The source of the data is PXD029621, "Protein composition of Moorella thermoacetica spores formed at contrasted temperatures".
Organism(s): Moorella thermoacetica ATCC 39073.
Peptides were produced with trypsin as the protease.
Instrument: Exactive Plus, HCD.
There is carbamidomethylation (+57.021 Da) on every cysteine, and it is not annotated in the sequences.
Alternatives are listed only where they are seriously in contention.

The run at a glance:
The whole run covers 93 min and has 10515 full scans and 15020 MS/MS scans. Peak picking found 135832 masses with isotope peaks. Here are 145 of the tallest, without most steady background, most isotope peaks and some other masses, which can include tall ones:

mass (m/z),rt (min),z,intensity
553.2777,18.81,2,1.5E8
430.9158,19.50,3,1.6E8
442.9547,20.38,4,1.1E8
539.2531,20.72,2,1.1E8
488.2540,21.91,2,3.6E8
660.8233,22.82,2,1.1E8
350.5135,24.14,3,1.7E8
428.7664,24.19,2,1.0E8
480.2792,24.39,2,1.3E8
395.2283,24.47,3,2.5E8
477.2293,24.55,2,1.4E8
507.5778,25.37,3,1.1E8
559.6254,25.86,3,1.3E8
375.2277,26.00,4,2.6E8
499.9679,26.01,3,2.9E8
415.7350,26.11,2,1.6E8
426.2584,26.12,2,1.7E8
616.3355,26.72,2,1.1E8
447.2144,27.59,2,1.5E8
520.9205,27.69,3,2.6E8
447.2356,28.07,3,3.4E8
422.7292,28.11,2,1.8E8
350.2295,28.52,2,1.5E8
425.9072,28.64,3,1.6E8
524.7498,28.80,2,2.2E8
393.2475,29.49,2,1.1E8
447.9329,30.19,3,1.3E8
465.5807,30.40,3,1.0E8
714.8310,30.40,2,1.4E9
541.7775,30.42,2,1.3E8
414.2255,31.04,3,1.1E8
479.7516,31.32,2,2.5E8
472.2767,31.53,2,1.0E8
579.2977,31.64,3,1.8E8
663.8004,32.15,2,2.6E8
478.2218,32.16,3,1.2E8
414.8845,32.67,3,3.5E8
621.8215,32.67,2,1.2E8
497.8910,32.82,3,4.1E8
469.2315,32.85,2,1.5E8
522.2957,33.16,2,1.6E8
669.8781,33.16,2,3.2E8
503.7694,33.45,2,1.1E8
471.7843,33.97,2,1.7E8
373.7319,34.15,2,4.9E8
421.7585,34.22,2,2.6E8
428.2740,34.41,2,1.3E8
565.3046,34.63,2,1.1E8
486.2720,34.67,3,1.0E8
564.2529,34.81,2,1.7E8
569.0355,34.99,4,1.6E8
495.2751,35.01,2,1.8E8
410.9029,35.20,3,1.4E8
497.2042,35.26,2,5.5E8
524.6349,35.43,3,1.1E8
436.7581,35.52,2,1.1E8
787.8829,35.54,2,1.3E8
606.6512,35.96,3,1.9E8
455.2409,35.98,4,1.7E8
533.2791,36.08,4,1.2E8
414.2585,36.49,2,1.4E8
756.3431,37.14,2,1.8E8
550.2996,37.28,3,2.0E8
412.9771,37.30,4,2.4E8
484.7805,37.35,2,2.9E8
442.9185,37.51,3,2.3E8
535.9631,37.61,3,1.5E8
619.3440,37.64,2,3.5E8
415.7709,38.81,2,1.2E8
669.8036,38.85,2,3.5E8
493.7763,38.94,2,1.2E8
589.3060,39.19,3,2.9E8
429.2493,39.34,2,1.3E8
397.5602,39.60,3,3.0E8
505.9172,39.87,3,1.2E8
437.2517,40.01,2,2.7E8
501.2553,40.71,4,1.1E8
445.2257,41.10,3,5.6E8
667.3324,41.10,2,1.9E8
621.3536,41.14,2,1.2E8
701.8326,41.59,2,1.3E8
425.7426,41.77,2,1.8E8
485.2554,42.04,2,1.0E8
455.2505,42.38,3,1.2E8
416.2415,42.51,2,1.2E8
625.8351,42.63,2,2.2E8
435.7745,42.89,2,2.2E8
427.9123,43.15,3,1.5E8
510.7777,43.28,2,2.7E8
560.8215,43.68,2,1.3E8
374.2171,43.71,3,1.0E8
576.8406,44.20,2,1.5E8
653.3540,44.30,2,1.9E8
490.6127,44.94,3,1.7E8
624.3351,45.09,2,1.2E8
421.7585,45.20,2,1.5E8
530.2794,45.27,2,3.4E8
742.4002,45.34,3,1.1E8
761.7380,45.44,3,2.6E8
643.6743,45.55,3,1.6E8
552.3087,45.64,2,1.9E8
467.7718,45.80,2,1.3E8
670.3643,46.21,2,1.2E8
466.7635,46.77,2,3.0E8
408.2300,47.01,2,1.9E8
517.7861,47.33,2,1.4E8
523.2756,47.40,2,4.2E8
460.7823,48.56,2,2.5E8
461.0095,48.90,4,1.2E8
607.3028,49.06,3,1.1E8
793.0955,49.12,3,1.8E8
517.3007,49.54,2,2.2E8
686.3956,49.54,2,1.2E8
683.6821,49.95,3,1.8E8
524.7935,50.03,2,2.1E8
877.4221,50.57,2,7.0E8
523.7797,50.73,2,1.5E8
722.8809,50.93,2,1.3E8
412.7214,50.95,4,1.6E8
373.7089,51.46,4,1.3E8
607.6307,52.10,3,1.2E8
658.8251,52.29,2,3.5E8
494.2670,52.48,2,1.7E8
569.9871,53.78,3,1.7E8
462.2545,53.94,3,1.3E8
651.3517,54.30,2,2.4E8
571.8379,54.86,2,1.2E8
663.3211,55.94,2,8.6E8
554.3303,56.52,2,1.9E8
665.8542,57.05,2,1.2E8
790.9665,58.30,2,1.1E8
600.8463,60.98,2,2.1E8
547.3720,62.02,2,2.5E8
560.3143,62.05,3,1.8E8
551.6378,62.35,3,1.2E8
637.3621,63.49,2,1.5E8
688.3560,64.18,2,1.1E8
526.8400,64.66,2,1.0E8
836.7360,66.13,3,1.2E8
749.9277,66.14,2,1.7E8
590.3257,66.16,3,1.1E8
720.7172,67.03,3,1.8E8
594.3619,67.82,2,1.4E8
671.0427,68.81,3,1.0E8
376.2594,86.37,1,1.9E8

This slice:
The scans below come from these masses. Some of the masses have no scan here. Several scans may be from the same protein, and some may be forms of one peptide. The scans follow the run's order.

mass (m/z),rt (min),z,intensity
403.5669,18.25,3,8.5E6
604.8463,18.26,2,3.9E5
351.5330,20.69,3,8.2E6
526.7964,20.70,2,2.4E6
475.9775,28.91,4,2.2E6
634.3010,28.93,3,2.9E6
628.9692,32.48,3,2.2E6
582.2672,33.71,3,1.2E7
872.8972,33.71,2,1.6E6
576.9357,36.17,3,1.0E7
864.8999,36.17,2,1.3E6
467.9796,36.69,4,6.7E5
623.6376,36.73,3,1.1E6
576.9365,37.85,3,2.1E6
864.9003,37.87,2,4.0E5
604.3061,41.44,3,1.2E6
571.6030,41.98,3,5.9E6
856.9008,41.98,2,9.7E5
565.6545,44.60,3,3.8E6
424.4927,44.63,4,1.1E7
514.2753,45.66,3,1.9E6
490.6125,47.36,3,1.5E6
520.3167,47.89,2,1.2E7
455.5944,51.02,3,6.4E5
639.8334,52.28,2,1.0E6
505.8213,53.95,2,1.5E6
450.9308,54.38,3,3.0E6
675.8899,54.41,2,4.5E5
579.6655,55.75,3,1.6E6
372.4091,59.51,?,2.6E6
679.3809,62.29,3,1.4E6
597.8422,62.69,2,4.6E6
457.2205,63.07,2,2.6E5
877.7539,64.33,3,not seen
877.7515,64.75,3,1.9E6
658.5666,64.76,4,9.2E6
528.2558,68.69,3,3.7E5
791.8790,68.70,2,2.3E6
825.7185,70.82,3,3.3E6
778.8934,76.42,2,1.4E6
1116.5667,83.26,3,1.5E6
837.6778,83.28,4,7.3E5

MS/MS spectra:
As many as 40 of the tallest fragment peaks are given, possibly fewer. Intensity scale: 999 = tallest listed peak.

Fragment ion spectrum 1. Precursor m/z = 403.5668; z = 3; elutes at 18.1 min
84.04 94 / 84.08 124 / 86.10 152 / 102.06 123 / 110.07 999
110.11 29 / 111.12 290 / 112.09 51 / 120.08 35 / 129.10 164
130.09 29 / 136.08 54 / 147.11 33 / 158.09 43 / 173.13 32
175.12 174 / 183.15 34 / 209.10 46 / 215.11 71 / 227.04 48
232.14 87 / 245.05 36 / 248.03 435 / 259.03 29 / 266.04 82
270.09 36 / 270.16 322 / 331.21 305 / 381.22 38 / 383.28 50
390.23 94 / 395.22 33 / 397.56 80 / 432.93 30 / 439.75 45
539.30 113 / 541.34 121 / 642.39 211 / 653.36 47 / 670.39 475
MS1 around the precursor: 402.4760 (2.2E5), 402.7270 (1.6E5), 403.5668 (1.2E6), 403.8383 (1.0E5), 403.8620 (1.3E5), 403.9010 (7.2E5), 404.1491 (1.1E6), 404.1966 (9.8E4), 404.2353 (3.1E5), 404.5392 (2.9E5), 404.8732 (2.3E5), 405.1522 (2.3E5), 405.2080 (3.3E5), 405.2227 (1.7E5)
Top hit: RLLTGEHAVGR [0.99]
Peak assignments: imm(E-H2O) = 84.04, imm(L/I) = 86.10, imm(E) = 102.06, imm(H) = 110.07, imm(R-NH3) = 112.09, y(1)-NH3 = 158.09, y(1) = 175.12, internal HA = 209.10, y(2)-NH3 = 215.11, y(2) = 232.14, y(5)++ = 270.16, y(3) = 331.21, b(3) = 383.28, b(7)-H2O++ = 395.22, precursor-H2O+++ = 397.56, b(8)++ = 439.75, y(5) = 539.30, b(5) = 541.34, a(6) = 642.39, b(6)-NH3 = 653.36, b(6) = 670.39

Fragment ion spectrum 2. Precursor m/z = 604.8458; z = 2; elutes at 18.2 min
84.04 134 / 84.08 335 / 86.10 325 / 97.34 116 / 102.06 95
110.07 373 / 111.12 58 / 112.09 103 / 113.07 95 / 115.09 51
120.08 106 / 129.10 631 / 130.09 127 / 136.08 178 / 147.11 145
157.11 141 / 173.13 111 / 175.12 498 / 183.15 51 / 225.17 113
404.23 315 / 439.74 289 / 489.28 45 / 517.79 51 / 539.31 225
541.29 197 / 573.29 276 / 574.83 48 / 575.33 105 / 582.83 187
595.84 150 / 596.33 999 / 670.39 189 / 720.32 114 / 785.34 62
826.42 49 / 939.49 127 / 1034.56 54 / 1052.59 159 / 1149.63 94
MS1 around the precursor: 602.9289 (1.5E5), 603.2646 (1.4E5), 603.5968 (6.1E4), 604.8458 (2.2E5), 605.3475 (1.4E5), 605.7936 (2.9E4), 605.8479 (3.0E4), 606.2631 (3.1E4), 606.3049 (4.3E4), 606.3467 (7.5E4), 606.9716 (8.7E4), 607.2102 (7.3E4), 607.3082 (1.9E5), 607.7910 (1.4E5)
The same neutral mass as scan 1, at another charge and at about the same time. The peaks in common include that scan's b(6), b(8)++, y(1) and y(5).
Top hit: RLLTGEHAVGR [0.99]
Peak assignments: imm(E-H2O) = 84.04, imm(L/I) = 86.10, imm(E) = 102.06, imm(H) = 110.07, imm(R-NH3) = 112.09, y(1)-H2O = 157.11, y(1) = 175.12, b(7)++ = 404.23, b(8)++ = 439.74, b(9)++ = 489.28, b(10)++ = 517.79, y(5) = 539.31, precursor-H2O++ = 595.84, precursor-NH3++ = 596.33, b(6) = 670.39, y(8) = 826.42, y(9) = 939.49, b(10) = 1034.56, y(10) = 1052.59

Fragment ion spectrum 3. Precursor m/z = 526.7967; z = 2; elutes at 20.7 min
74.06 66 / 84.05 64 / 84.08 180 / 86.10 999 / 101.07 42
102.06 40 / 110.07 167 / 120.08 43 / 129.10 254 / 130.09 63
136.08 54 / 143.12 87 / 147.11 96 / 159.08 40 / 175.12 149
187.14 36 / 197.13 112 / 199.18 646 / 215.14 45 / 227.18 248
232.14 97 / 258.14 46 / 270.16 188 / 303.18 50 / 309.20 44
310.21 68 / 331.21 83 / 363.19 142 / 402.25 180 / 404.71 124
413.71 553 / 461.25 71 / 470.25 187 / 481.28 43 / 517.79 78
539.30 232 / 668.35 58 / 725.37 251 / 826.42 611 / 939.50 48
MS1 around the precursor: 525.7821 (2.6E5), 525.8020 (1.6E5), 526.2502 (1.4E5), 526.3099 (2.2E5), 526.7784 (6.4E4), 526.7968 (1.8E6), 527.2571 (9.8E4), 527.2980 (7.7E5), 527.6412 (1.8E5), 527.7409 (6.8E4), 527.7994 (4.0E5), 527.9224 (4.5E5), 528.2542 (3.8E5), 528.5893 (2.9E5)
Compared with scan 2, this peptide measures about 156.10 Da lighter. Recurring here: that scan's y(1), y(5), y(8) and y(9).
Top hit: LLTGEHAVGR [0.99]
Peak assignments: imm(T) = 74.06, imm(E-H2O) = 84.05, imm(L/I) = 86.10, imm(E) = 102.06, imm(H) = 110.07, internal TG = 159.08, y(1) = 175.12, internal LT-CO = 187.14, internal LT-H2O = 197.13, a(2) = 199.18, internal LT = 215.14, b(2) = 227.18, y(2) = 232.14, y(5)++ = 270.16, y(3) = 331.21, y(7)++ = 363.19, y(4) = 402.25, y(8)-H2O++ = 404.71, y(8)++ = 413.71, y(9)-H2O++ = 461.25, y(9)++ = 470.25, precursor-H2O++ = 517.79, y(5) = 539.30, y(6) = 668.35, y(7) = 725.37, y(8) = 826.42, y(9) = 939.50

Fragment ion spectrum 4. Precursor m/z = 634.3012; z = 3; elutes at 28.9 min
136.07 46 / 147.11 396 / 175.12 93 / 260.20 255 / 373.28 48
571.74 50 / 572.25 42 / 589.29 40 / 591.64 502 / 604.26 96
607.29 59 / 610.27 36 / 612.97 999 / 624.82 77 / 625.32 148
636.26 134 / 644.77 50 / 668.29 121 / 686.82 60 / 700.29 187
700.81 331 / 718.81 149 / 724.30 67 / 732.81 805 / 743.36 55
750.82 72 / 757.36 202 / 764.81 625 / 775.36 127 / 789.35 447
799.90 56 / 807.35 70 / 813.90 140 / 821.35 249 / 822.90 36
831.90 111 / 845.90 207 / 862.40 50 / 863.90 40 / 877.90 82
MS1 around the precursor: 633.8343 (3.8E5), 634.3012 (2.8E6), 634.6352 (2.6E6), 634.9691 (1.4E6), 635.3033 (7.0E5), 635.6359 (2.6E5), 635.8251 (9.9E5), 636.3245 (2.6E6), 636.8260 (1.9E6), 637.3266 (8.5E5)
Top hit: RM[Oxidation]NM[Oxidation]YREEEQEIIK [0.90]
Peak assignments: imm(Y) = 136.07, y(1) = 147.11, y(2) = 260.20, y(3) = 373.28, b(8)++ = 571.74, precursor-CH4SO+++ = 612.97, b(9)++ = 636.26, b(10)++ = 700.29, b(11)++ = 764.81, b(12)++ = 821.35, b(13)++ = 877.90

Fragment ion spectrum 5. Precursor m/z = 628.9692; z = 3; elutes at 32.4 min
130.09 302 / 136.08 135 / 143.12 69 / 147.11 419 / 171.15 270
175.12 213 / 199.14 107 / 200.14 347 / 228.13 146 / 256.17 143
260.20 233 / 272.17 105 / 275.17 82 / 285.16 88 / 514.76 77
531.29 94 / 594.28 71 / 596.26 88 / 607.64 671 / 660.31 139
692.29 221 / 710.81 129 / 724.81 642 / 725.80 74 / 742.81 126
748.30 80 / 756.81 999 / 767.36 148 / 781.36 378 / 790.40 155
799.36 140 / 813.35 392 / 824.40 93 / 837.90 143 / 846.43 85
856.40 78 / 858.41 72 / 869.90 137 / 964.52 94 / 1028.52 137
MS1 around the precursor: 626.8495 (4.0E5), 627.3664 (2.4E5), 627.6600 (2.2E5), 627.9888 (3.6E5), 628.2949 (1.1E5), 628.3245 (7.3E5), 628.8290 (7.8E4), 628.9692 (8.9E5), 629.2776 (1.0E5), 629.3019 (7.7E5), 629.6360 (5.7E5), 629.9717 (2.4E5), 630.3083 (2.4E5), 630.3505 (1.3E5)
Top hit: RM[Oxidation]NMYREEEQEIIK [0.45]; alternatively RMNM[Oxidation]YREEEQEIIK [0.45]
Same sequence; the site is what is uncertain.
Peak assignments, taking the likeliest candidate: y(1)-NH3 = 130.09, imm(Y) = 136.08, y(1) = 147.11, y(2) = 260.20, precursor-CH4SO+++ = 607.64, b(10)++ = 692.29, b(11)-NH3++ = 748.30, b(11)++ = 756.81, b(12)++ = 813.35, b(13)++ = 869.90

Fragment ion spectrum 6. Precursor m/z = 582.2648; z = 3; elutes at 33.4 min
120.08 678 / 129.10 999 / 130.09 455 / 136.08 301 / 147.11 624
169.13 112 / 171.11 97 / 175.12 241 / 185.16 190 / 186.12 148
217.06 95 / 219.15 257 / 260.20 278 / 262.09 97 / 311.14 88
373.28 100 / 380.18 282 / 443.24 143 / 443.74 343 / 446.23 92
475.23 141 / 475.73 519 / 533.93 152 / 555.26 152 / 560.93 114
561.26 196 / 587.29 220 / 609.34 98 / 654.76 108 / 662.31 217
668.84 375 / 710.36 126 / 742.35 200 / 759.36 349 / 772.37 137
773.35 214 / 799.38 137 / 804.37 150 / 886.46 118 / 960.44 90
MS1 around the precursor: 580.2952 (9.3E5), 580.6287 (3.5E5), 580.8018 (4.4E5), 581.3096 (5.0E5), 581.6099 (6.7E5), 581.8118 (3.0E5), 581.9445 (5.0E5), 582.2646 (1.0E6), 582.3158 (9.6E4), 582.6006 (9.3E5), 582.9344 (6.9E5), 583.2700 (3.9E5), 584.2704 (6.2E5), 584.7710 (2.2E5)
Compared with scan 4, this peptide measures about 156.11 Da lighter. Recurring here: scan 4's y(1), y(2) and y(3).
Top hit: M[Oxidation]NM[Oxidation]YREEEQEIIK [0.99]
Peak assignments: y(1)-H2O = 129.10, y(1)-NH3 = 130.09, imm(Y) = 136.08, y(1) = 147.11, y(2) = 260.20, b(2) = 262.09, y(3) = 373.28, precursor-CH4SO+++ = 560.93, precursor-CH4SO+++ M+1 = 561.26, y(10)++ = 668.84, y(11)-CH4SO++ = 710.36, y(11)++ = 742.35, y(12)++ = 799.38

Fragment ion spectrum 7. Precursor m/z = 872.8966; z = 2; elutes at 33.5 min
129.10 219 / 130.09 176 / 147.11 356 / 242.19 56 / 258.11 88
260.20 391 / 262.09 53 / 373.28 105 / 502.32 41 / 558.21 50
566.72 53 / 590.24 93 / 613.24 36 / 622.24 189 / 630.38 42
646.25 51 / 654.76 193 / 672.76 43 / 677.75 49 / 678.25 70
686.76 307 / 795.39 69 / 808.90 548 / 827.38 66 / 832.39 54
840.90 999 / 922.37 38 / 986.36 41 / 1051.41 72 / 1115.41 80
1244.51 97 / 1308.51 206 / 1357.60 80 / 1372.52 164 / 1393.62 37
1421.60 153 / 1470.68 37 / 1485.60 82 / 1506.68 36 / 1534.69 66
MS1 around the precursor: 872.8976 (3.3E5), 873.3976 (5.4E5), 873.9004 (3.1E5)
Same neutral mass as scan 6, at another charge and at about the same time. Shared peaks include scan 6's b(2), y(1), y(2) and y(3).
Top hit: M[Oxidation]NM[Oxidation]YREEEQEIIK [0.99]
Peak assignments: y(1)-H2O = 129.10, y(1)-NH3 = 130.09, y(1) = 147.11, y(2)-H2O = 242.19, y(2) = 260.20, b(2) = 262.09, y(3) = 373.28, y(4) = 502.32, b(8)++ = 558.21, b(9)-H2O++ = 613.24, b(9)++ = 622.24, y(5) = 630.38, b(10)-H2O++ = 677.75, b(10)-NH3++ = 678.25, b(10)++ = 686.76, precursor-CH4SO++ = 840.90, b(7)-CH4SO = 922.37, b(7) = 986.36, b(8)-CH4SO = 1051.41, b(8) = 1115.41, b(10)-CH4SO = 1308.51, b(10) = 1372.52, b(11)-CH4SO = 1421.60, b(11) = 1485.60, b(12)-CH4SO = 1534.69

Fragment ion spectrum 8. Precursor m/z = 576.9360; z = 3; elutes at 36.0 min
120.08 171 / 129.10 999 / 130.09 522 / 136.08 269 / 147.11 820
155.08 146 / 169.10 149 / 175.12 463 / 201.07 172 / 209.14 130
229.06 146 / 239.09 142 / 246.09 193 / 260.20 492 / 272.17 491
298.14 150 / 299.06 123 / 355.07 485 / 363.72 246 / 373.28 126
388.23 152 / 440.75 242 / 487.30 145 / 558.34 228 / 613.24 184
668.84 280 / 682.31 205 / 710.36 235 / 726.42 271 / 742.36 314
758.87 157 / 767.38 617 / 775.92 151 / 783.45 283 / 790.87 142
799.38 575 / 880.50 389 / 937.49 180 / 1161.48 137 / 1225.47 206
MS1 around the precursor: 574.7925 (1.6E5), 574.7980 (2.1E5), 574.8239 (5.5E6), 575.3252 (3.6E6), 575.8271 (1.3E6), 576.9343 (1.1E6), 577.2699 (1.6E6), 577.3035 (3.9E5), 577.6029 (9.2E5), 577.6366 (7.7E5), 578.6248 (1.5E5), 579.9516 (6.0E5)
Compared with scan 6, this peptide measures about 15.99 Da lighter. Recurring here: that scan's y(1), y(2), y(3), y(10)++, y(11)++ and y(12)++.
Top hit: MNM[Oxidation]YREEEQEIIK [0.99]
Peak assignments: y(1)-H2O = 129.10, y(1)-NH3 = 130.09, imm(Y) = 136.08, y(1) = 147.11, b(2)-NH3 = 229.06, b(2) = 246.09, y(2) = 260.20, y(3) = 373.28, y(10)++ = 668.84, y(11)-CH4SO++ = 710.36, y(11)++ = 742.36, y(12)-CH4SO++ = 767.38, y(12)-NH3++ = 790.87, y(12)++ = 799.38

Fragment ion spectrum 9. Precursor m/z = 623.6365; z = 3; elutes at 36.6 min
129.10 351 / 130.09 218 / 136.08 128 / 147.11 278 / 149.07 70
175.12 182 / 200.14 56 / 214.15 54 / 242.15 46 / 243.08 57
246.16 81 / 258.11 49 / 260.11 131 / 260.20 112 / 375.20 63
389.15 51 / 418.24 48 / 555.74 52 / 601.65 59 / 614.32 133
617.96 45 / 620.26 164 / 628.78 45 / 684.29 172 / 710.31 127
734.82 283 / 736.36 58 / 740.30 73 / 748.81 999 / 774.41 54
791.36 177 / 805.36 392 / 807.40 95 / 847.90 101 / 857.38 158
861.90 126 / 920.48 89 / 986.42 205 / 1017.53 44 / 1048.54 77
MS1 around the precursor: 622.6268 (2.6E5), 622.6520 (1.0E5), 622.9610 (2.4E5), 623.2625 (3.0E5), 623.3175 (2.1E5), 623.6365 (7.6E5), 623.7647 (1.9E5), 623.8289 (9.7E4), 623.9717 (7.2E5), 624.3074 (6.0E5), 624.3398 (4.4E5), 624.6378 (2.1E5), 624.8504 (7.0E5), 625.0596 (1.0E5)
Against scan 4, this peptide measures about 31.99 Da lighter. Recurring here: that scan's y(1) and y(2). Shifted by that mass, divided by the ion's charge: that scan's b(8)++ to 555.74, b(9)++ to 620.26, b(10)++ to 684.29, b(11)++ to 748.81, b(12)++ to 805.36.
Top hit: RMNMYREEEQEIIK [0.99]
Peak assignments: y(1)-H2O = 129.10, y(1)-NH3 = 130.09, imm(Y) = 136.08, y(1) = 147.11, internal EQ = 258.11, y(2) = 260.20, b(8)++ = 555.74, precursor-NH3+++ = 617.96, b(9)++ = 620.26, b(10)++ = 684.29, b(11)-NH3++ = 740.30, b(11)++ = 748.81, b(12)++ = 805.36, y(13)-H2O++ = 847.90, b(13)++ = 861.90

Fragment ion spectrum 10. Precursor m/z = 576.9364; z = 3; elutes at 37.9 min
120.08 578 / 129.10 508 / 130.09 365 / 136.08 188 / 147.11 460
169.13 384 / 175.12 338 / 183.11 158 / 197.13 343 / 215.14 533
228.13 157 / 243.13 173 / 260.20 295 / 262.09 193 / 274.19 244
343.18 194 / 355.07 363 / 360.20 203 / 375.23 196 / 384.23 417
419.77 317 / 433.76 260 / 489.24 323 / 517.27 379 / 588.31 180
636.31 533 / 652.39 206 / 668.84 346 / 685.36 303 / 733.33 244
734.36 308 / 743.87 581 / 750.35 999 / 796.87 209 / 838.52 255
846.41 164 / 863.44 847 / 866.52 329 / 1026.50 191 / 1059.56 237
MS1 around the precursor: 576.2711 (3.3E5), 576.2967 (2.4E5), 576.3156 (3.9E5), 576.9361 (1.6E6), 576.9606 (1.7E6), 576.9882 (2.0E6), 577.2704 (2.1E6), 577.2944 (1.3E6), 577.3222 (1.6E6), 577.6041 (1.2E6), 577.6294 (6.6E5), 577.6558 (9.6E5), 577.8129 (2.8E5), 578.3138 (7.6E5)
The same precursor as scan 8, but 2 min later. A modification may sit on another residue here, which would move the fragments between the two sites. The peaks in common include that scan's y(1), y(2) and y(10)++.
Top hit: M[Oxidation]NMYREEEQEIIK [0.90]
Peak assignments: y(1)-H2O = 129.10, y(1)-NH3 = 130.09, imm(Y) = 136.08, y(1) = 147.11, y(2) = 260.20, b(2) = 262.09, y(10)++ = 668.84, y(11)++ = 734.36
Probably mixed in: KRAQVSPVLNFENAR [z=3] - y(1) = 175.12, y(3) = 360.20, y(4) = 489.24, y(5) = 636.31, y(6) = 750.35, y(7) = 863.44, b(8) = 866.52, y(9) = 1059.56

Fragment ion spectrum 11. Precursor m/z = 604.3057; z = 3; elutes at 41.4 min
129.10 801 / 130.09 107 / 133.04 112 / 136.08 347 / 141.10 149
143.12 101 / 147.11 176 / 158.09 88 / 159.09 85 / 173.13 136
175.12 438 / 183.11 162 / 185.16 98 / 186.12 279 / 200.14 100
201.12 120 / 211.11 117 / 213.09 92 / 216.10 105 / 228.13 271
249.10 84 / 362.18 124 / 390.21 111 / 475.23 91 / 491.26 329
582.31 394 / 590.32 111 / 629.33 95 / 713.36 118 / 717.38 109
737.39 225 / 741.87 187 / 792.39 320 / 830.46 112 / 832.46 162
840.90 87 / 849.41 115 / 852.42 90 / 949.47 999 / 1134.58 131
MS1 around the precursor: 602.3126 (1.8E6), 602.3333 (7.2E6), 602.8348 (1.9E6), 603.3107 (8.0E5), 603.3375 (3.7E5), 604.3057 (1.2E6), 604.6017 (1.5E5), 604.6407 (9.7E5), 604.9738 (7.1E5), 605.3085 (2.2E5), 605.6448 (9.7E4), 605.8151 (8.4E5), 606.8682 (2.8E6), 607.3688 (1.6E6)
Top hit: INTGGSFGKPDFVTTGGR [0.99]
Peak assignments: y(1)-NH3 = 158.09, internal VT-CO = 173.13, y(1) = 175.12, internal VT-H2O = 183.11, internal GK = 186.12, a(2) = 200.14, internal VT = 201.12, b(2)-NH3 = 211.11, internal PD = 213.09, internal NT = 216.10, b(2) = 228.13, y(4) = 390.21, y(9)++ = 475.23, y(5) = 491.26, y(6) = 590.32, y(14)++ = 713.36, y(7) = 737.39, y(15)++ = 741.87, y(16)++ = 792.39, y(17)-NH3++ = 840.90, y(17)++ = 849.41, y(8) = 852.42, y(9) = 949.47, y(11) = 1134.58

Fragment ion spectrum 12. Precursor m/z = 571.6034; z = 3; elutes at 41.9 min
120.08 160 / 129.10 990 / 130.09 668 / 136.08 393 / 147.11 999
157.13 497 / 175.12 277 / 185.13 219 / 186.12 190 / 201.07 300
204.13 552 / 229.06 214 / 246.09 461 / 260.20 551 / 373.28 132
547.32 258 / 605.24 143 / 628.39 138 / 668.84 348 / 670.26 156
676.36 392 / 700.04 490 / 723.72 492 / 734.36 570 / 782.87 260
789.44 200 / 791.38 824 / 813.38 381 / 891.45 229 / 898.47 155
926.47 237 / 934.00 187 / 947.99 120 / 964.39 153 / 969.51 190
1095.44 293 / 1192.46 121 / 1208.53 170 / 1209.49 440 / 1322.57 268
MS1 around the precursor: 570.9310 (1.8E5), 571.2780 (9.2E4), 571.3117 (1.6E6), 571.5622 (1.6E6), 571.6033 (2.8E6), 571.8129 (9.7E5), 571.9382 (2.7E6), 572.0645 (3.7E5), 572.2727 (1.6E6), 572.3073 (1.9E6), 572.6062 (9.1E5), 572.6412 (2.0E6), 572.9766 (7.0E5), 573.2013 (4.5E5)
Relative to scan 8, the neutral mass is about 16.00 Da lighter. Shared peaks include scan 8's b(2), y(1), y(2), y(3) and y(10)++. Moved by the same mass, divided by the ion's charge: that scan's y(11)++ to 734.36, y(12)++ to 791.38.
Top hit: MNMYREEEQEIIK [0.99]
Peak assignments: y(1)-H2O = 129.10, y(1)-NH3 = 130.09, imm(Y) = 136.08, y(1) = 147.11, b(2)-NH3 = 229.06, b(2) = 246.09, y(2) = 260.20, y(3) = 373.28, y(10)++ = 668.84, y(11)++ = 734.36, y(12)-NH3++ = 782.87, y(12)++ = 791.38
Probably mixed in: VRQEDGQLLETTIGR [z=3] - y(1) = 175.12, y(5) = 547.32, y(6) = 676.36, y(7) = 789.44, b(7) = 813.38, b(8) = 926.47

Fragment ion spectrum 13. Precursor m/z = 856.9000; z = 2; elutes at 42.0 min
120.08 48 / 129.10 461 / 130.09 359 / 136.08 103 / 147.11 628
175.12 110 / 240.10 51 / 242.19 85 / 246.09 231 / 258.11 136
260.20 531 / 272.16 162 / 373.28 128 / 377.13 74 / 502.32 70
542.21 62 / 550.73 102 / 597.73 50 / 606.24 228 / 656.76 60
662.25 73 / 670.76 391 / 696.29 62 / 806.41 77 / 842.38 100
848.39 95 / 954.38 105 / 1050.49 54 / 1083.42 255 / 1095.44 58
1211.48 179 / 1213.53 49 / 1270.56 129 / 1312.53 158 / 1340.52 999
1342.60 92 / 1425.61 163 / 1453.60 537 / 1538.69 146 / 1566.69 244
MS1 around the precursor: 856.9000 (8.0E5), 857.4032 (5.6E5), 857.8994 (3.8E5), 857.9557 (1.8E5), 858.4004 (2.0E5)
The same neutral mass as scan 12, in a different charge state and at about the same time. The peaks in common include scan 12's b(2), y(1), y(2) and y(3).
Top hit: MNMYREEEQEIIK [0.99]
Peak assignments: y(1)-H2O = 129.10, y(1)-NH3 = 130.09, imm(Y) = 136.08, y(1) = 147.11, internal EQ-H2O = 240.10, y(2)-H2O = 242.19, b(2) = 246.09, internal EQ = 258.11, y(2) = 260.20, y(3) = 373.28, b(3) = 377.13, y(4) = 502.32, b(8)++ = 542.21, b(9)-NH3++ = 597.73, b(9)++ = 606.24, b(10)-NH3++ = 662.25, b(10)++ = 670.76, b(5) = 696.29, precursor-NH3++ = 848.39, b(7) = 954.38, b(8) = 1083.42, b(9) = 1211.48, a(10) = 1312.53, b(10) = 1340.52, a(11) = 1425.61, b(11) = 1453.60, a(12) = 1538.69, b(12) = 1566.69
Probably mixed in: TGLVAGYEDGSFRPDK [z=2] - b(3) = 272.16, y(7) = 806.41, y(9) = 1050.49, y(11) = 1270.56

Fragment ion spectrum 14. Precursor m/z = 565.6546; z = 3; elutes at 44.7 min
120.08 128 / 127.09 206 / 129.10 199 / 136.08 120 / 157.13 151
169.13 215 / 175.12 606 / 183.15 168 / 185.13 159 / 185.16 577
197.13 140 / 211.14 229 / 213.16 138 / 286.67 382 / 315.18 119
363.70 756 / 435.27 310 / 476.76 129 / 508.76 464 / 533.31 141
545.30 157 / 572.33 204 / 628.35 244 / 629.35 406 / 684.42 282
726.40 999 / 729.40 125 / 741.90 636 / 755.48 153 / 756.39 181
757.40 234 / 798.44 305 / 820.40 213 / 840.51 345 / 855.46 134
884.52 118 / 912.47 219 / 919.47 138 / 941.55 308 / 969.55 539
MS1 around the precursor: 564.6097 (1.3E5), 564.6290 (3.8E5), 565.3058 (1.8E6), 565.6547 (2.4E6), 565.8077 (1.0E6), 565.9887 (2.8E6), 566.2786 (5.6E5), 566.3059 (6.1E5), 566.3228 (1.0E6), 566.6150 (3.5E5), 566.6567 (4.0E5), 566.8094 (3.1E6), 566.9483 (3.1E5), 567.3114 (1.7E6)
Top hit: VIARPFVGEPGHFIR [0.99]
Peak assignments: imm(F) = 120.08, internal IA-CO = 157.13, y(1) = 175.12, internal IA = 185.13, a(2) = 185.16, b(2) = 213.16, y(4)++ = 286.67, y(5)++ = 315.18, y(6)++ = 363.70, y(3) = 435.27, b(9)-NH3++ = 476.76, y(4) = 572.33, y(5) = 629.35, b(6) = 684.42, y(6) = 726.40, y(13)++ = 741.90, y(14)++ = 798.44, b(8) = 840.51, y(8) = 912.47, a(9) = 941.55, b(9) = 969.55

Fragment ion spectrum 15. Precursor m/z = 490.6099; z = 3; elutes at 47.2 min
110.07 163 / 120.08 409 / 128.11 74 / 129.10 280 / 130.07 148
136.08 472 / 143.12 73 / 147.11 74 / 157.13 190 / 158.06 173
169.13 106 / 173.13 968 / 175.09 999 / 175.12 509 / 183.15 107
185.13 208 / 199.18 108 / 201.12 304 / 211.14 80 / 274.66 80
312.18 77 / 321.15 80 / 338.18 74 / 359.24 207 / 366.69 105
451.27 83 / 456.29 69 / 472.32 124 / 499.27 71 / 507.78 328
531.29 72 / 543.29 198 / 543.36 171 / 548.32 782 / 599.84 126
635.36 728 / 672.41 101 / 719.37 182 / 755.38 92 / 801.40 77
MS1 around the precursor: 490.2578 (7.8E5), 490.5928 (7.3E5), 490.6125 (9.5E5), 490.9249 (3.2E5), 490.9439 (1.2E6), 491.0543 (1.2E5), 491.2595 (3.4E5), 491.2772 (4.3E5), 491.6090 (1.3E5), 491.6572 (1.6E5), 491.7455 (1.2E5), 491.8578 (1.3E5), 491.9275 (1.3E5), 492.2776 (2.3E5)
Top hit: TVALAPVTAEWRR [0.90]
Peak assignments: a(2) = 173.13, y(1) = 175.12, b(2) = 201.12, y(8)-NH3++ = 499.27, y(8)++ = 507.78, y(9)++ = 543.29, y(10)++ = 599.84, y(11)++ = 635.36, y(6)-NH3 = 801.40

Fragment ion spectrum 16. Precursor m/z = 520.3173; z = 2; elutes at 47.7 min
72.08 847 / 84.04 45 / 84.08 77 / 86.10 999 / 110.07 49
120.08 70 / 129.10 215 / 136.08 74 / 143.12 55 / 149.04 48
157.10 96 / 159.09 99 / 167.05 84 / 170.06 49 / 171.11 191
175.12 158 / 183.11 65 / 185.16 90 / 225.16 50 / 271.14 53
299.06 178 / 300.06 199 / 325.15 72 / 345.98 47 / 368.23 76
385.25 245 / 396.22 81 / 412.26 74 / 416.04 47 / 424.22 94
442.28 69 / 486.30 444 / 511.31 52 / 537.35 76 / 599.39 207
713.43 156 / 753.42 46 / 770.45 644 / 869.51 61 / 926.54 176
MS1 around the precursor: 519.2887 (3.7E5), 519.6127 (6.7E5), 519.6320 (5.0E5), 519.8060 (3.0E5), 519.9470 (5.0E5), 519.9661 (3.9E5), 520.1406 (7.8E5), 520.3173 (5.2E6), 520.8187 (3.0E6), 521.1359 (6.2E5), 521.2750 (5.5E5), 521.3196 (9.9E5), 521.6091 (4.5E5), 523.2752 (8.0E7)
Top hit: LGVGNITPLR [0.99]
Peak assignments: imm(V) = 72.08, imm(L/I) = 86.10, internal GV-CO = 129.10, a(2) = 143.12, internal GV = 157.10, b(2) = 171.11, y(1) = 175.12, internal VGN = 271.14, y(3)-NH3 = 368.23, y(3) = 385.25, b(5)-NH3 = 424.22, y(4) = 486.30, precursor-H2O++ = 511.31, y(5) = 599.39, y(6) = 713.43, y(7)-NH3 = 753.42, y(7) = 770.45, y(8) = 869.51, y(9) = 926.54

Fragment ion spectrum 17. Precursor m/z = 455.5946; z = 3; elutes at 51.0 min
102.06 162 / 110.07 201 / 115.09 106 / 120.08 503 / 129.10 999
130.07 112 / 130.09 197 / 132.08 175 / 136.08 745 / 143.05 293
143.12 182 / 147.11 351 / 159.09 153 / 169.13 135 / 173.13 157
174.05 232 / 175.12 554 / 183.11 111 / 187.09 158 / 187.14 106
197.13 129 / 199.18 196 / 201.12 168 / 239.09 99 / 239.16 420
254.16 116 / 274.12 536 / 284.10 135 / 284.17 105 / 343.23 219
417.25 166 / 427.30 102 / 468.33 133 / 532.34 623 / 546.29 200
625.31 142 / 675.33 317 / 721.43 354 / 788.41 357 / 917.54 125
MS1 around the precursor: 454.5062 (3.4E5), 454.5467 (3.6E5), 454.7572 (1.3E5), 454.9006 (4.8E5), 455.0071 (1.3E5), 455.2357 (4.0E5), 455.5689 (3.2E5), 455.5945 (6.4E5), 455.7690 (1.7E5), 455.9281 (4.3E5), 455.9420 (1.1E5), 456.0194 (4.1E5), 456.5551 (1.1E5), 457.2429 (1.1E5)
Top hit: DWPRPVSLAPVK [0.90]
Peak assignments: y(1)-H2O = 129.10, y(1)-NH3 = 130.09, y(1) = 147.11, imm(W) = 159.09, a(2) = 274.12, b(2)-H2O = 284.10, y(3) = 343.23, y(10)++ = 532.34

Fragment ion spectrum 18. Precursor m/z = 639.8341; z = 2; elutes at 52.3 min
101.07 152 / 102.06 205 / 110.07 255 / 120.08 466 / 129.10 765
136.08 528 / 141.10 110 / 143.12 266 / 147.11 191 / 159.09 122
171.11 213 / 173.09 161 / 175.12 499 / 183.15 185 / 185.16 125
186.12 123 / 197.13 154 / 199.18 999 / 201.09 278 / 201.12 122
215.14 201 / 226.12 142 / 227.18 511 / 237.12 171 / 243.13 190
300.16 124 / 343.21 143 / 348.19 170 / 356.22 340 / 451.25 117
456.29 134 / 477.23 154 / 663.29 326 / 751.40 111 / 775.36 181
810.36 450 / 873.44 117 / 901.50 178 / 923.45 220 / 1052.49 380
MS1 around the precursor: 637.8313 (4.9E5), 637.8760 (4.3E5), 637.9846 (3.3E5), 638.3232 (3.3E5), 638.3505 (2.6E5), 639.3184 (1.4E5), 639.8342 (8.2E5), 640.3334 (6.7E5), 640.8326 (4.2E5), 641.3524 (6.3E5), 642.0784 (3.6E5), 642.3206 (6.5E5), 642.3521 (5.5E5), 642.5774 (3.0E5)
Top hit: IIEIFGEEGSGK [0.99]
Peak assignments: imm(E) = 102.06, imm(F) = 120.08, y(1)-H2O = 129.10, y(1) = 147.11, y(2)-H2O = 186.12, a(2) = 199.18, internal IE-CO = 215.14, b(2) = 227.18, internal IE = 243.13, y(4) = 348.19, b(3) = 356.22, y(5) = 477.23, y(7) = 663.29, y(8) = 810.36, y(9) = 923.45, y(10) = 1052.49

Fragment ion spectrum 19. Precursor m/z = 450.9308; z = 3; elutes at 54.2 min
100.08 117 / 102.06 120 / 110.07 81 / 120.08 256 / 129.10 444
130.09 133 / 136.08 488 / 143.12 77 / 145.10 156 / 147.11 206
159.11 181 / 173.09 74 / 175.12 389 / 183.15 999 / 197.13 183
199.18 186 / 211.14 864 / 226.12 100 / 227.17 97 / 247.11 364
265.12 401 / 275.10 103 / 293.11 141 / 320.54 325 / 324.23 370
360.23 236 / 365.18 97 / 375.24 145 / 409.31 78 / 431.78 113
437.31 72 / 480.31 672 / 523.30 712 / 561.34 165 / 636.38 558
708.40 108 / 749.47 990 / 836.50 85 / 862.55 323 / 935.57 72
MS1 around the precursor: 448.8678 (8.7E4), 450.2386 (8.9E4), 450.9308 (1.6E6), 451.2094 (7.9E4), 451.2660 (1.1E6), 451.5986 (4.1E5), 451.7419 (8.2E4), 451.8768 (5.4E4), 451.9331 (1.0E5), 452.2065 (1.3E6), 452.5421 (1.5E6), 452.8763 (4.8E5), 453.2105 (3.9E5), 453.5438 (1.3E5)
Top hit: EYVPLLIYGKR [0.99]
Peak assignments: a(1) = 102.06, imm(Y) = 136.08, y(1) = 175.12, internal PL-CO = 183.15, internal VP = 197.13, internal LL-CO = 199.18, internal PL = 211.14, internal LL = 227.17, a(2) = 265.12, b(2)-H2O = 275.10, b(2) = 293.11, y(8)+++ = 320.54, internal PLL = 324.23, y(3) = 360.23, y(6)++ = 375.24, y(7)++ = 431.78, internal PLLI = 437.31, y(8)++ = 480.31, y(4) = 523.30, y(5) = 636.38, y(6) = 749.47, y(7) = 862.55

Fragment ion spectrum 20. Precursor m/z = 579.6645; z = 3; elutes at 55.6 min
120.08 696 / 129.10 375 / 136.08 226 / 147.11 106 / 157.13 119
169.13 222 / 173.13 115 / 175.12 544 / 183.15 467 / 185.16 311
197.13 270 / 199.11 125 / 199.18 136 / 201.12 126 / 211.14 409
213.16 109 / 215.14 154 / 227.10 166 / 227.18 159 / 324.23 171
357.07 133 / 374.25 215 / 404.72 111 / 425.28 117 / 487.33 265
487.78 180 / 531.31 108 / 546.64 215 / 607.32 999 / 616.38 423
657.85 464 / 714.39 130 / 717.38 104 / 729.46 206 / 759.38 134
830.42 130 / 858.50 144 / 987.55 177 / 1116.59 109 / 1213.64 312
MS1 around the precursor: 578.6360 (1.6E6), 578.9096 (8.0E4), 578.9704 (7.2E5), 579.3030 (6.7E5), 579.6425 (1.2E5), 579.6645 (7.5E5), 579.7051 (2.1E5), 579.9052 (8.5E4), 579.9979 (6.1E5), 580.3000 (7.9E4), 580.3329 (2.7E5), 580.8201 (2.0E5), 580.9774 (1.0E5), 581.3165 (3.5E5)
Top hit: VPLLTPEEEIELAKR [0.99]
Peak assignments: a(2) = 169.13, y(1) = 175.12, internal PL-CO = 183.15, b(2) = 197.13, internal TP = 199.11, internal LL-CO = 199.18, internal PL = 211.14, internal LT = 215.14, internal PE = 227.10, internal LL = 227.18, internal PLL = 324.23, y(3) = 374.25, internal PLLT = 425.28, y(4) = 487.33, y(14)+++ = 546.64, y(10)++ = 607.32, y(5) = 616.38, y(11)++ = 657.85, y(12)++ = 714.39, y(6) = 729.46, y(7) = 858.50, y(8) = 987.55, y(9) = 1116.59, y(10) = 1213.64

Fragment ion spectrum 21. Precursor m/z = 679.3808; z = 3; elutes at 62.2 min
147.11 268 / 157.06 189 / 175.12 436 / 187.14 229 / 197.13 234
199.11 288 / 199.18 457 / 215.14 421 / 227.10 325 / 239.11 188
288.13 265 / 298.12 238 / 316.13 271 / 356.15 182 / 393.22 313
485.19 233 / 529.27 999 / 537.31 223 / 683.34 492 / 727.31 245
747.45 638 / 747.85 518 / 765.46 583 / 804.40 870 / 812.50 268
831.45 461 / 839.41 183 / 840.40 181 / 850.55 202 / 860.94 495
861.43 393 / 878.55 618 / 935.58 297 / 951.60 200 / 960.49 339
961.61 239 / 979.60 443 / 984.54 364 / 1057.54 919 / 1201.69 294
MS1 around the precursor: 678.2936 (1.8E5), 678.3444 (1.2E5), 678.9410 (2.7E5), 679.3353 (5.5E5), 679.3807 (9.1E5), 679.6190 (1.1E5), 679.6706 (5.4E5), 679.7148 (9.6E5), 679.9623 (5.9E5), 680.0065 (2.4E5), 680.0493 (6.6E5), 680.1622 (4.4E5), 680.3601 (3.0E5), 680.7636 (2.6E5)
Top hit: EIGRVPLLTPEEEIELAK [0.90]
Peak assignments: y(1) = 147.11, a(2) = 215.14, internal PEE = 356.15, internal PEEE = 485.19, y(9)++ = 529.27, b(5)-H2O = 537.31, internal PEEEIE = 727.31, b(7)-H2O = 747.45, b(7) = 765.46, y(7) = 831.45, a(8) = 850.55, b(8) = 878.55, a(9) = 951.60, y(8) = 960.49, b(9) = 979.60, y(9) = 1057.54

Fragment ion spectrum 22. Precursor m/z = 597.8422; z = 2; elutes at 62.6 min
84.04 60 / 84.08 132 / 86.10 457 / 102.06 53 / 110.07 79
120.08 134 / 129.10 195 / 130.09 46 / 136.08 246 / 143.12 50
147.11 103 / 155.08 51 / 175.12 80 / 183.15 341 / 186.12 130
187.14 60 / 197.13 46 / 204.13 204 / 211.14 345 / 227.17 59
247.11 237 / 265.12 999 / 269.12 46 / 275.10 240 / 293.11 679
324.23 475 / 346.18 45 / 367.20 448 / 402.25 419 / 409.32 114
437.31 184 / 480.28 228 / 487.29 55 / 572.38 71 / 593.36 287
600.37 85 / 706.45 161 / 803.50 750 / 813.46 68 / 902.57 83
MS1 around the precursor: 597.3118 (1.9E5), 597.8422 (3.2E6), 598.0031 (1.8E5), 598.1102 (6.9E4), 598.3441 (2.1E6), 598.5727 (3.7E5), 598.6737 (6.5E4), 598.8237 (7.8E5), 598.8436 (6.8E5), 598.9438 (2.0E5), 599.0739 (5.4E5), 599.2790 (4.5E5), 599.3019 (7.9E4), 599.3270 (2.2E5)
Relative to scan 19, the neutral mass is about 156.10 Da lighter. The peaks in common include that scan's b(2). Moved by the same mass: scan 19's y(3) to 204.13 (y(2) here), y(4) to 367.20 (y(3) here), y(5) to 480.28 (y(4) here), y(6) to 593.36 (y(5) here), y(7) to 706.45 (y(6) here).
Top hit: EYVPLLIYGK [0.99]
Peak assignments: imm(E-H2O) = 84.04, imm(K-NH3) = 84.08, imm(L/I) = 86.10, a(1) = 102.06, y(1)-H2O = 129.10, y(1)-NH3 = 130.09, imm(Y) = 136.08, y(1) = 147.11, internal PL-CO = 183.15, y(2)-H2O = 186.12, internal VP = 197.13, y(2) = 204.13, internal PL = 211.14, internal LL = 227.17, a(2) = 265.12, b(2)-H2O = 275.10, b(2) = 293.11, internal PLL = 324.23, y(3) = 367.20, y(7)++ = 402.25, internal PLLI = 437.31, y(4) = 480.28, y(5) = 593.36, internal PLLIY = 600.37, y(6) = 706.45, y(7) = 803.50, y(8) = 902.57

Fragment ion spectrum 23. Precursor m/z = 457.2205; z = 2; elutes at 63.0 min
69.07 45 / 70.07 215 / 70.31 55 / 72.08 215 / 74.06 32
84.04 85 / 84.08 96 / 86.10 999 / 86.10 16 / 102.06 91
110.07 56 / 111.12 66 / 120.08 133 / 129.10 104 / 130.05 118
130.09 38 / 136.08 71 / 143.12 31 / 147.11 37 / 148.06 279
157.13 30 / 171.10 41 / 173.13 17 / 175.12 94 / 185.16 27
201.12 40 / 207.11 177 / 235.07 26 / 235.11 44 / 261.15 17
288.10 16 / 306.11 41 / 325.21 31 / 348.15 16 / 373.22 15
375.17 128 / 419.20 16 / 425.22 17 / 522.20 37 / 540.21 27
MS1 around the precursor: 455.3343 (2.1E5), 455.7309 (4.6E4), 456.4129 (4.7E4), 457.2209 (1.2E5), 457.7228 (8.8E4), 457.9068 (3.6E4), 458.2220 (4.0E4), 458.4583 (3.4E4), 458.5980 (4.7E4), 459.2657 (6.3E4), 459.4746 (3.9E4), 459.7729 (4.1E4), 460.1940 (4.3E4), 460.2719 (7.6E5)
Top hit: SFASM[Oxidation]LLE [0.99]
Peak assignments: imm(E-H2O) = 84.04, imm(L/I) = 86.10, imm(E) = 102.06, imm(F) = 120.08, y(1)-H2O = 130.05, y(1) = 148.06, a(2) = 207.11, internal SM[Oxidation] = 235.07, b(2) = 235.11, y(2) = 261.15, internal ASM[Oxidation] = 306.11, b(4)-H2O = 375.17, internal ASM[Oxidation]L = 419.20, precursor-CH4SO++ = 425.22, b(5)-H2O = 522.20, b(5) = 540.21

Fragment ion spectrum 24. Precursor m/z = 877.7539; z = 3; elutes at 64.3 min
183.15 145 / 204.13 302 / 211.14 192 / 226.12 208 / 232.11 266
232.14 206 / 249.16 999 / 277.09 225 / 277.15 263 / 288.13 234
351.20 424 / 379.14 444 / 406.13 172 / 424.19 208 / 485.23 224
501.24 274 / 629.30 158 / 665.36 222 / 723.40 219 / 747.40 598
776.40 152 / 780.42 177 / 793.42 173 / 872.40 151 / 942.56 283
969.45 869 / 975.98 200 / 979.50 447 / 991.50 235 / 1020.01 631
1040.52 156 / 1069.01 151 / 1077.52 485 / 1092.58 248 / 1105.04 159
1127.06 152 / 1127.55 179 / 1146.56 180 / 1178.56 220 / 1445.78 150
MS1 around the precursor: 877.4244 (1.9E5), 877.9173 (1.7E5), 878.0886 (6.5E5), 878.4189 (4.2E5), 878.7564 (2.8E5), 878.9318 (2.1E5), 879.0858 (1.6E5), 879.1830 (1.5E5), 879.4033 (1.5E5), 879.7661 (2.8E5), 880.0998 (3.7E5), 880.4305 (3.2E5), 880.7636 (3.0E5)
Top hit: FACVDGPEFDGHEIDWQLALRR [0.90]
Peak assignments: b(3) = 379.14, y(12)++ = 747.40, y(7) = 942.56, y(16)++ = 991.50, y(17)++ = 1020.01, y(18)-NH3++ = 1069.01, y(18)++ = 1077.52, y(19)++ = 1127.06

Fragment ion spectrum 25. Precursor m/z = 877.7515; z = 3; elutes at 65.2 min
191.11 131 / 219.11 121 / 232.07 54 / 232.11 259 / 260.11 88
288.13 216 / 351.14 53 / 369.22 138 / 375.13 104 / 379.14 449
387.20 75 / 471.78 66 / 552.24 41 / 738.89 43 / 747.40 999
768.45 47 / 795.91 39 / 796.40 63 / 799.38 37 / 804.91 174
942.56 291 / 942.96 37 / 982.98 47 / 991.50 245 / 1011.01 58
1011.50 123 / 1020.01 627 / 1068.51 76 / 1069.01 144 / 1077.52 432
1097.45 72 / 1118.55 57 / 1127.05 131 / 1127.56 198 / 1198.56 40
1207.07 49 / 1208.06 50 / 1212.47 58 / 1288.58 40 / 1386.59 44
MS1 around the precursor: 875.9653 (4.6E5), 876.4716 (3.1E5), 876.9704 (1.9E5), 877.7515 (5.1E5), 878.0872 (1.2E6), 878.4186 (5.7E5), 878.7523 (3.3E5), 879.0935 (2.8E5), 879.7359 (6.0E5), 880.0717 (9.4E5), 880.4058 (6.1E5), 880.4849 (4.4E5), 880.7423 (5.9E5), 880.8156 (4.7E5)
The same precursor as scan 24. The peaks in common include scan 24's b(3), y(7), y(12)++, y(16)++, y(17)++, y(18)++ and y(19)++.
Top hit: FACVDGPEFDGHEIDWQLALRR [0.90]
Peak assignments: internal CV = 260.11, internal CVD = 375.13, b(3) = 379.14, y(7)++ = 471.78, y(12)-NH3++ = 738.89, y(12)++ = 747.40, y(13)-H2O++ = 795.91, y(13)-NH3++ = 796.40, y(13)++ = 804.91, y(7) = 942.56, y(15)++ = 942.96, y(16)-NH3++ = 982.98, y(16)++ = 991.50, y(17)-H2O++ = 1011.01, y(17)-NH3++ = 1011.50, y(17)++ = 1020.01, y(18)-H2O++ = 1068.51, y(18)-NH3++ = 1069.01, y(18)++ = 1077.52, y(19)-NH3++ = 1118.55, y(19)++ = 1127.05, y(19)++ M+1 = 1127.56, y(20)-NH3++ = 1198.56, y(20)++ = 1207.07

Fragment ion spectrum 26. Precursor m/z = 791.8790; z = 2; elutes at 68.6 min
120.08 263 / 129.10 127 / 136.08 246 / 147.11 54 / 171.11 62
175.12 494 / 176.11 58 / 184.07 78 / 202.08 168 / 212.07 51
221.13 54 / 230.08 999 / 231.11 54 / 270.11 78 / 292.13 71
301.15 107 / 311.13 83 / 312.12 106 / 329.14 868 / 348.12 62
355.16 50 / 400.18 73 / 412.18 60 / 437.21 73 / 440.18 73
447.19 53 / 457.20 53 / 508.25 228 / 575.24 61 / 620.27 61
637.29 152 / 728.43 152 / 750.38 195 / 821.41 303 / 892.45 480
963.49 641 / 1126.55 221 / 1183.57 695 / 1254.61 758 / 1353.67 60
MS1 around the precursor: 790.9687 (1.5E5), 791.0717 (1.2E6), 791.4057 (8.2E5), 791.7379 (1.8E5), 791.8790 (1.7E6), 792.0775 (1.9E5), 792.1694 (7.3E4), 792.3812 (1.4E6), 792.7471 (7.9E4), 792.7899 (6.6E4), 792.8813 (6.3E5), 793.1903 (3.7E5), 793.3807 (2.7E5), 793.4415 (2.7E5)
Top hit: NDVAGYAAALEAFDR [0.99]
Peak assignments: imm(F) = 120.08, imm(Y) = 136.08, internal VA = 171.11, y(1) = 175.12, a(2) = 202.08, b(2)-H2O = 212.07, b(2) = 230.08, internal AGY = 292.13, a(3) = 301.15, b(3)-H2O = 311.13, b(3)-NH3 = 312.12, b(3) = 329.14, b(4) = 400.18, y(3) = 437.21, b(5)-NH3 = 440.18, b(5) = 457.20, y(4) = 508.25, b(6) = 620.27, y(5) = 637.29, y(6) = 750.38, y(7) = 821.41, y(8) = 892.45, y(9) = 963.49, y(10) = 1126.55, y(11) = 1183.57, y(12) = 1254.61, y(13) = 1353.67

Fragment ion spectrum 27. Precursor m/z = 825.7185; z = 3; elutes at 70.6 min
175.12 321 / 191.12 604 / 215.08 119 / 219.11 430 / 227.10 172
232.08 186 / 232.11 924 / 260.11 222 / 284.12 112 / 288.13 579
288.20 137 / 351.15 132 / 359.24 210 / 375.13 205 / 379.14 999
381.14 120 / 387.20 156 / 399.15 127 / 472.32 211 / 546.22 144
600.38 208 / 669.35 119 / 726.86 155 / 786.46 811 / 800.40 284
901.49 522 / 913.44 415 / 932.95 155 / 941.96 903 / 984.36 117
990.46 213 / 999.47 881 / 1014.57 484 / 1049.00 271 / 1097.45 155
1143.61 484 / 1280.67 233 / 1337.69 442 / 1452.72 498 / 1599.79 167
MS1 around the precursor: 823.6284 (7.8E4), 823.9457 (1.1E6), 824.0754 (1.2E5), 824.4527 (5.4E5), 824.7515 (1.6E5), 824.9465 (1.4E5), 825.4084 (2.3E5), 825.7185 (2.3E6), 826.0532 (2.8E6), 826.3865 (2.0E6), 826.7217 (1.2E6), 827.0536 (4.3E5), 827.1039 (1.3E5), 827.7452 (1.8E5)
Against scan 25, this peptide measures about 156.10 Da lighter. The peaks in common include that scan's b(3). Moved by the same mass, divided by the ion's charge: scan 25's y(7) to 786.46 (y(6) here), y(12)++ to 669.35 (y(11)++ here), y(13)++ to 726.86 (y(12)++ here), y(16)++ to 913.44 (y(15)++ here), y(17)++ to 941.96 (y(16)++ here).
Top hit: FACVDGPEFDGHEIDWQLALR [0.99]
Peak assignments: y(1) = 175.12, a(2) = 191.12, b(2) = 219.11, internal PE = 227.10, internal AC = 232.08, internal CV-CO = 232.11, internal CV = 260.11, internal GPE = 284.12, y(2) = 288.20, a(3) = 351.15, y(3) = 359.24, internal CVD = 375.13, b(3) = 379.14, internal DGPE = 399.15, y(4) = 472.32, internal PEFDG = 546.22, y(5) = 600.38, y(11)++ = 669.35, y(12)++ = 726.86, y(6) = 786.46, y(13)++ = 800.40, y(7) = 901.49, y(15)++ = 913.44, y(16)-H2O++ = 932.95, y(16)++ = 941.96, y(17)-H2O++ = 990.46, y(17)++ = 999.47, y(8) = 1014.57, y(18)++ = 1049.00, y(9) = 1143.61, y(10) = 1280.67, y(11) = 1337.69, y(12) = 1452.72, y(13) = 1599.79

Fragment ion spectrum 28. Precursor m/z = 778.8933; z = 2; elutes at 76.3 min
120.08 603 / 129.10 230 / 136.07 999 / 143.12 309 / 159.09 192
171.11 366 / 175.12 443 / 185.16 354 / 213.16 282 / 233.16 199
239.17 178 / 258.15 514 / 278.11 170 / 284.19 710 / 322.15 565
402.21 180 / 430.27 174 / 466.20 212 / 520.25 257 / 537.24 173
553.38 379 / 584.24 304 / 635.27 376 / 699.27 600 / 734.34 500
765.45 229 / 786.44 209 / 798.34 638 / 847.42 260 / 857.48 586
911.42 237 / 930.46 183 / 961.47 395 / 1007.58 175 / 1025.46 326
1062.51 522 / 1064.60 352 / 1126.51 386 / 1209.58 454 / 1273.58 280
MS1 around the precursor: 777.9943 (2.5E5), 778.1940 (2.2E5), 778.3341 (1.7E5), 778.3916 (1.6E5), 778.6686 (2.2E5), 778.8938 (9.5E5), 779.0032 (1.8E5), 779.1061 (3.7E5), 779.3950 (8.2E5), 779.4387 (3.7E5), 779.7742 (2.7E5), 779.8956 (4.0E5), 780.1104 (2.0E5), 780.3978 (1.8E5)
Top hit: GLIFTNLVDFDM[Oxidation]R [0.99]
Peak assignments: imm(F) = 120.08, a(2) = 143.12, b(2) = 171.11, y(1) = 175.12, y(2)-CH4SO = 258.15, b(3) = 284.19, y(2) = 322.15, y(4)-CH4SO = 520.25, y(4) = 584.24, y(5)-CH4SO = 635.27, y(5) = 699.27, y(6)-CH4SO = 734.34, y(6) = 798.34, y(7)-CH4SO = 847.42, y(7) = 911.42, y(8)-CH4SO = 961.47, y(8) = 1025.46, y(9)-CH4SO = 1062.51, y(9) = 1126.51, y(10)-CH4SO = 1209.58, y(10) = 1273.58

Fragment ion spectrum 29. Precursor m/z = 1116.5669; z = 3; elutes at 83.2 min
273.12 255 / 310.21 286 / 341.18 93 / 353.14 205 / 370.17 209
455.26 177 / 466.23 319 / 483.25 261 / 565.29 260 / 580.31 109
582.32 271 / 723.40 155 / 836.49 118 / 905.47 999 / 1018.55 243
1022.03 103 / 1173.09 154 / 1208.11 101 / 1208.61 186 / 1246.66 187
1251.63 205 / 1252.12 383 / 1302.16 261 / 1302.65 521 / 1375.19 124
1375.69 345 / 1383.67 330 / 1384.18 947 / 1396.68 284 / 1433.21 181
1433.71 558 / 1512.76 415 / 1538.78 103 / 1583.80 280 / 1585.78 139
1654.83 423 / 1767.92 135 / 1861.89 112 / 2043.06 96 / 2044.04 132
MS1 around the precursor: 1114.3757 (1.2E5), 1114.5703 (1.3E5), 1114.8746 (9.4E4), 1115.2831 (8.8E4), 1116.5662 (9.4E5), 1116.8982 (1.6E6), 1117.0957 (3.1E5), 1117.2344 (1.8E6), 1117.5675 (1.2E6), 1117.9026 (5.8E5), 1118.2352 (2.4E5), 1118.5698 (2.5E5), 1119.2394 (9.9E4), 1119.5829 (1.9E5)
Top hit: TGNPIVYTSADSVFQIAAHEEVIPVEELYR [0.99]
Peak assignments: b(3) = 273.12, internal PIV = 310.21, b(4)-NH3 = 353.14, b(4) = 370.17, a(5) = 455.26, b(5)-NH3 = 466.23, b(5) = 483.25, b(6)-NH3 = 565.29, y(4) = 580.31, b(6) = 582.32, y(7) = 905.47, y(8) = 1018.55, y(17)++ = 1022.03, y(21)++ = 1208.11, y(21)++ M+1 = 1208.61, y(10) = 1246.66, y(22)++ = 1251.63, y(22)++ M+1 = 1252.12, y(23)++ = 1302.16, y(23)++ M+1 = 1302.65, y(11) = 1375.69, y(24)++ = 1383.67, y(24)++ M+1 = 1384.18, y(25)++ = 1433.21, y(25)++ M+1 = 1433.71, y(12) = 1512.76, y(13) = 1583.80, y(14) = 1654.83, y(15) = 1767.92

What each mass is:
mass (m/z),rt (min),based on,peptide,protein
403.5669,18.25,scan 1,RLLTGEHAVGR,deoB
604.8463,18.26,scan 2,RLLTGEHAVGR,deoB
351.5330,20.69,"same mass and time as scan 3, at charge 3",LLTGEHAVGR,deoB
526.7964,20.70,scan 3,LLTGEHAVGR,deoB
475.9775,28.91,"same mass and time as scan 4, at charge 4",RM[Oxidation]NM[Oxidation]YREEEQEIIK,Sulfide dehydrogenase (Flavoprotein) subunit SudB (Q2RIB2)
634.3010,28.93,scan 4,RM[Oxidation]NM[Oxidation]YREEEQEIIK,Sulfide dehydrogenase (Flavoprotein) subunit SudB (Q2RIB2)
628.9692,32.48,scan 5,RM[Oxidation]NMYREEEQEIIK (site uncertain),Sulfide dehydrogenase (Flavoprotein) subunit SudB (Q2RIB2)
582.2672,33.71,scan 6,M[Oxidation]NM[Oxidation]YREEEQEIIK,Sulfide dehydrogenase (Flavoprotein) subunit SudB (Q2RIB2)
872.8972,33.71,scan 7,M[Oxidation]NM[Oxidation]YREEEQEIIK,Sulfide dehydrogenase (Flavoprotein) subunit SudB (Q2RIB2)
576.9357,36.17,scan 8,MNM[Oxidation]YREEEQEIIK,Sulfide dehydrogenase (Flavoprotein) subunit SudB (Q2RIB2)
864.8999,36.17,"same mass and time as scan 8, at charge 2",MNM[Oxidation]YREEEQEIIK,Sulfide dehydrogenase (Flavoprotein) subunit SudB (Q2RIB2)
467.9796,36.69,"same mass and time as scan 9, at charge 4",RMNMYREEEQEIIK,Sulfide dehydrogenase (Flavoprotein) subunit SudB (Q2RIB2)
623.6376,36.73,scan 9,RMNMYREEEQEIIK,Sulfide dehydrogenase (Flavoprotein) subunit SudB (Q2RIB2)
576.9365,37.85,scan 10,M[Oxidation]NMYREEEQEIIK,Sulfide dehydrogenase (Flavoprotein) subunit SudB (Q2RIB2)
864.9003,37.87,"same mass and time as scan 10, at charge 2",M[Oxidation]NMYREEEQEIIK,Sulfide dehydrogenase (Flavoprotein) subunit SudB (Q2RIB2)
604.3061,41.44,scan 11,INTGGSFGKPDFVTTGGR,recA
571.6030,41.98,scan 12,MNMYREEEQEIIK,Sulfide dehydrogenase (Flavoprotein) subunit SudB (Q2RIB2)
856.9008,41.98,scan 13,MNMYREEEQEIIK,Sulfide dehydrogenase (Flavoprotein) subunit SudB (Q2RIB2)
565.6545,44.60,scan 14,VIARPFVGEPGHFIR,deoB
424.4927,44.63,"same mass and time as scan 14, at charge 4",VIARPFVGEPGHFIR,deoB
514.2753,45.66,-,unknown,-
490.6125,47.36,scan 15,TVALAPVTAEWRR,Peptidase M24 (Q2RI91)
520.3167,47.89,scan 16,LGVGNITPLR,deoB
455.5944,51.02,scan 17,DWPRPVSLAPVK,Peptidase M24 (Q2RI91)
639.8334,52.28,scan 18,IIEIFGEEGSGK,recA
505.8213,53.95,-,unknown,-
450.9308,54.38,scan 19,EYVPLLIYGKR,deoB
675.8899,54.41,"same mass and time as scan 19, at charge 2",EYVPLLIYGKR,deoB
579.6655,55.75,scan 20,VPLLTPEEEIELAKR,sigA
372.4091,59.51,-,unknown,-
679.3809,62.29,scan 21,EIGRVPLLTPEEEIELAK,sigA
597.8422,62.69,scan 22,EYVPLLIYGK,deoB
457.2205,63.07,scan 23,SFASM[Oxidation]LLE,deoB
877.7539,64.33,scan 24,FACVDGPEFDGHEIDWQLALRR,Sulfide dehydrogenase (Flavoprotein) subunit SudB (Q2RIB2)
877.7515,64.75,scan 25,FACVDGPEFDGHEIDWQLALRR,Sulfide dehydrogenase (Flavoprotein) subunit SudB (Q2RIB2)
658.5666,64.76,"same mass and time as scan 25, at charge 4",FACVDGPEFDGHEIDWQLALRR,Sulfide dehydrogenase (Flavoprotein) subunit SudB (Q2RIB2)
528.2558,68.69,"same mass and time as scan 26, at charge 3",NDVAGYAAALEAFDR,deoB
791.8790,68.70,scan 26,NDVAGYAAALEAFDR,deoB
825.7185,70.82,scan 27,FACVDGPEFDGHEIDWQLALR,Sulfide dehydrogenase (Flavoprotein) subunit SudB (Q2RIB2)
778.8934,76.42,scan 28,GLIFTNLVDFDM[Oxidation]R,deoB
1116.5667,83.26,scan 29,TGNPIVYTSADSVFQIAAHEEVIPVEELYR,deoB
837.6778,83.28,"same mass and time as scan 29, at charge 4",TGNPIVYTSADSVFQIAAHEEVIPVEELYR,deoB

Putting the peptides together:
- Scans 1, 2, 3, 14, 16, 19, 22, 23, 26, 28 and 29: 10 peptides of Phosphopentomutase (deoB, Q2RID0). These scans cover residues 50-59, 144-173, 180-205, 273-285, 290-304, 339-349 and 382-389 of its 389 residues.
- Scans 4, 5, 6, 7, 8, 9, 10, 12, 13, 24, 25 and 27: 4 peptides of Sulfide dehydrogenase (Flavoprotein) subunit SudB (Moth_1518, Q2RIB2). These scans cover residues 235-269 of its 279 residues.
- Scans 11 and 18: 2 peptides of Protein RecA (recA, Q2RLQ9). These scans cover residues 60-71 and 198-215 of its 339 residues.
- Scans 15 and 17: 2 peptides of Peptidase M24 (Moth_1539, Q2RI91). These scans cover residues 113-124 and 233-245 of its 359 residues.
- Scans 20 and 21: 2 peptides of RNA polymerase sigma factor SigA (sigA, Q2RKT5). These scans cover residues 98-116 of its 361 residues.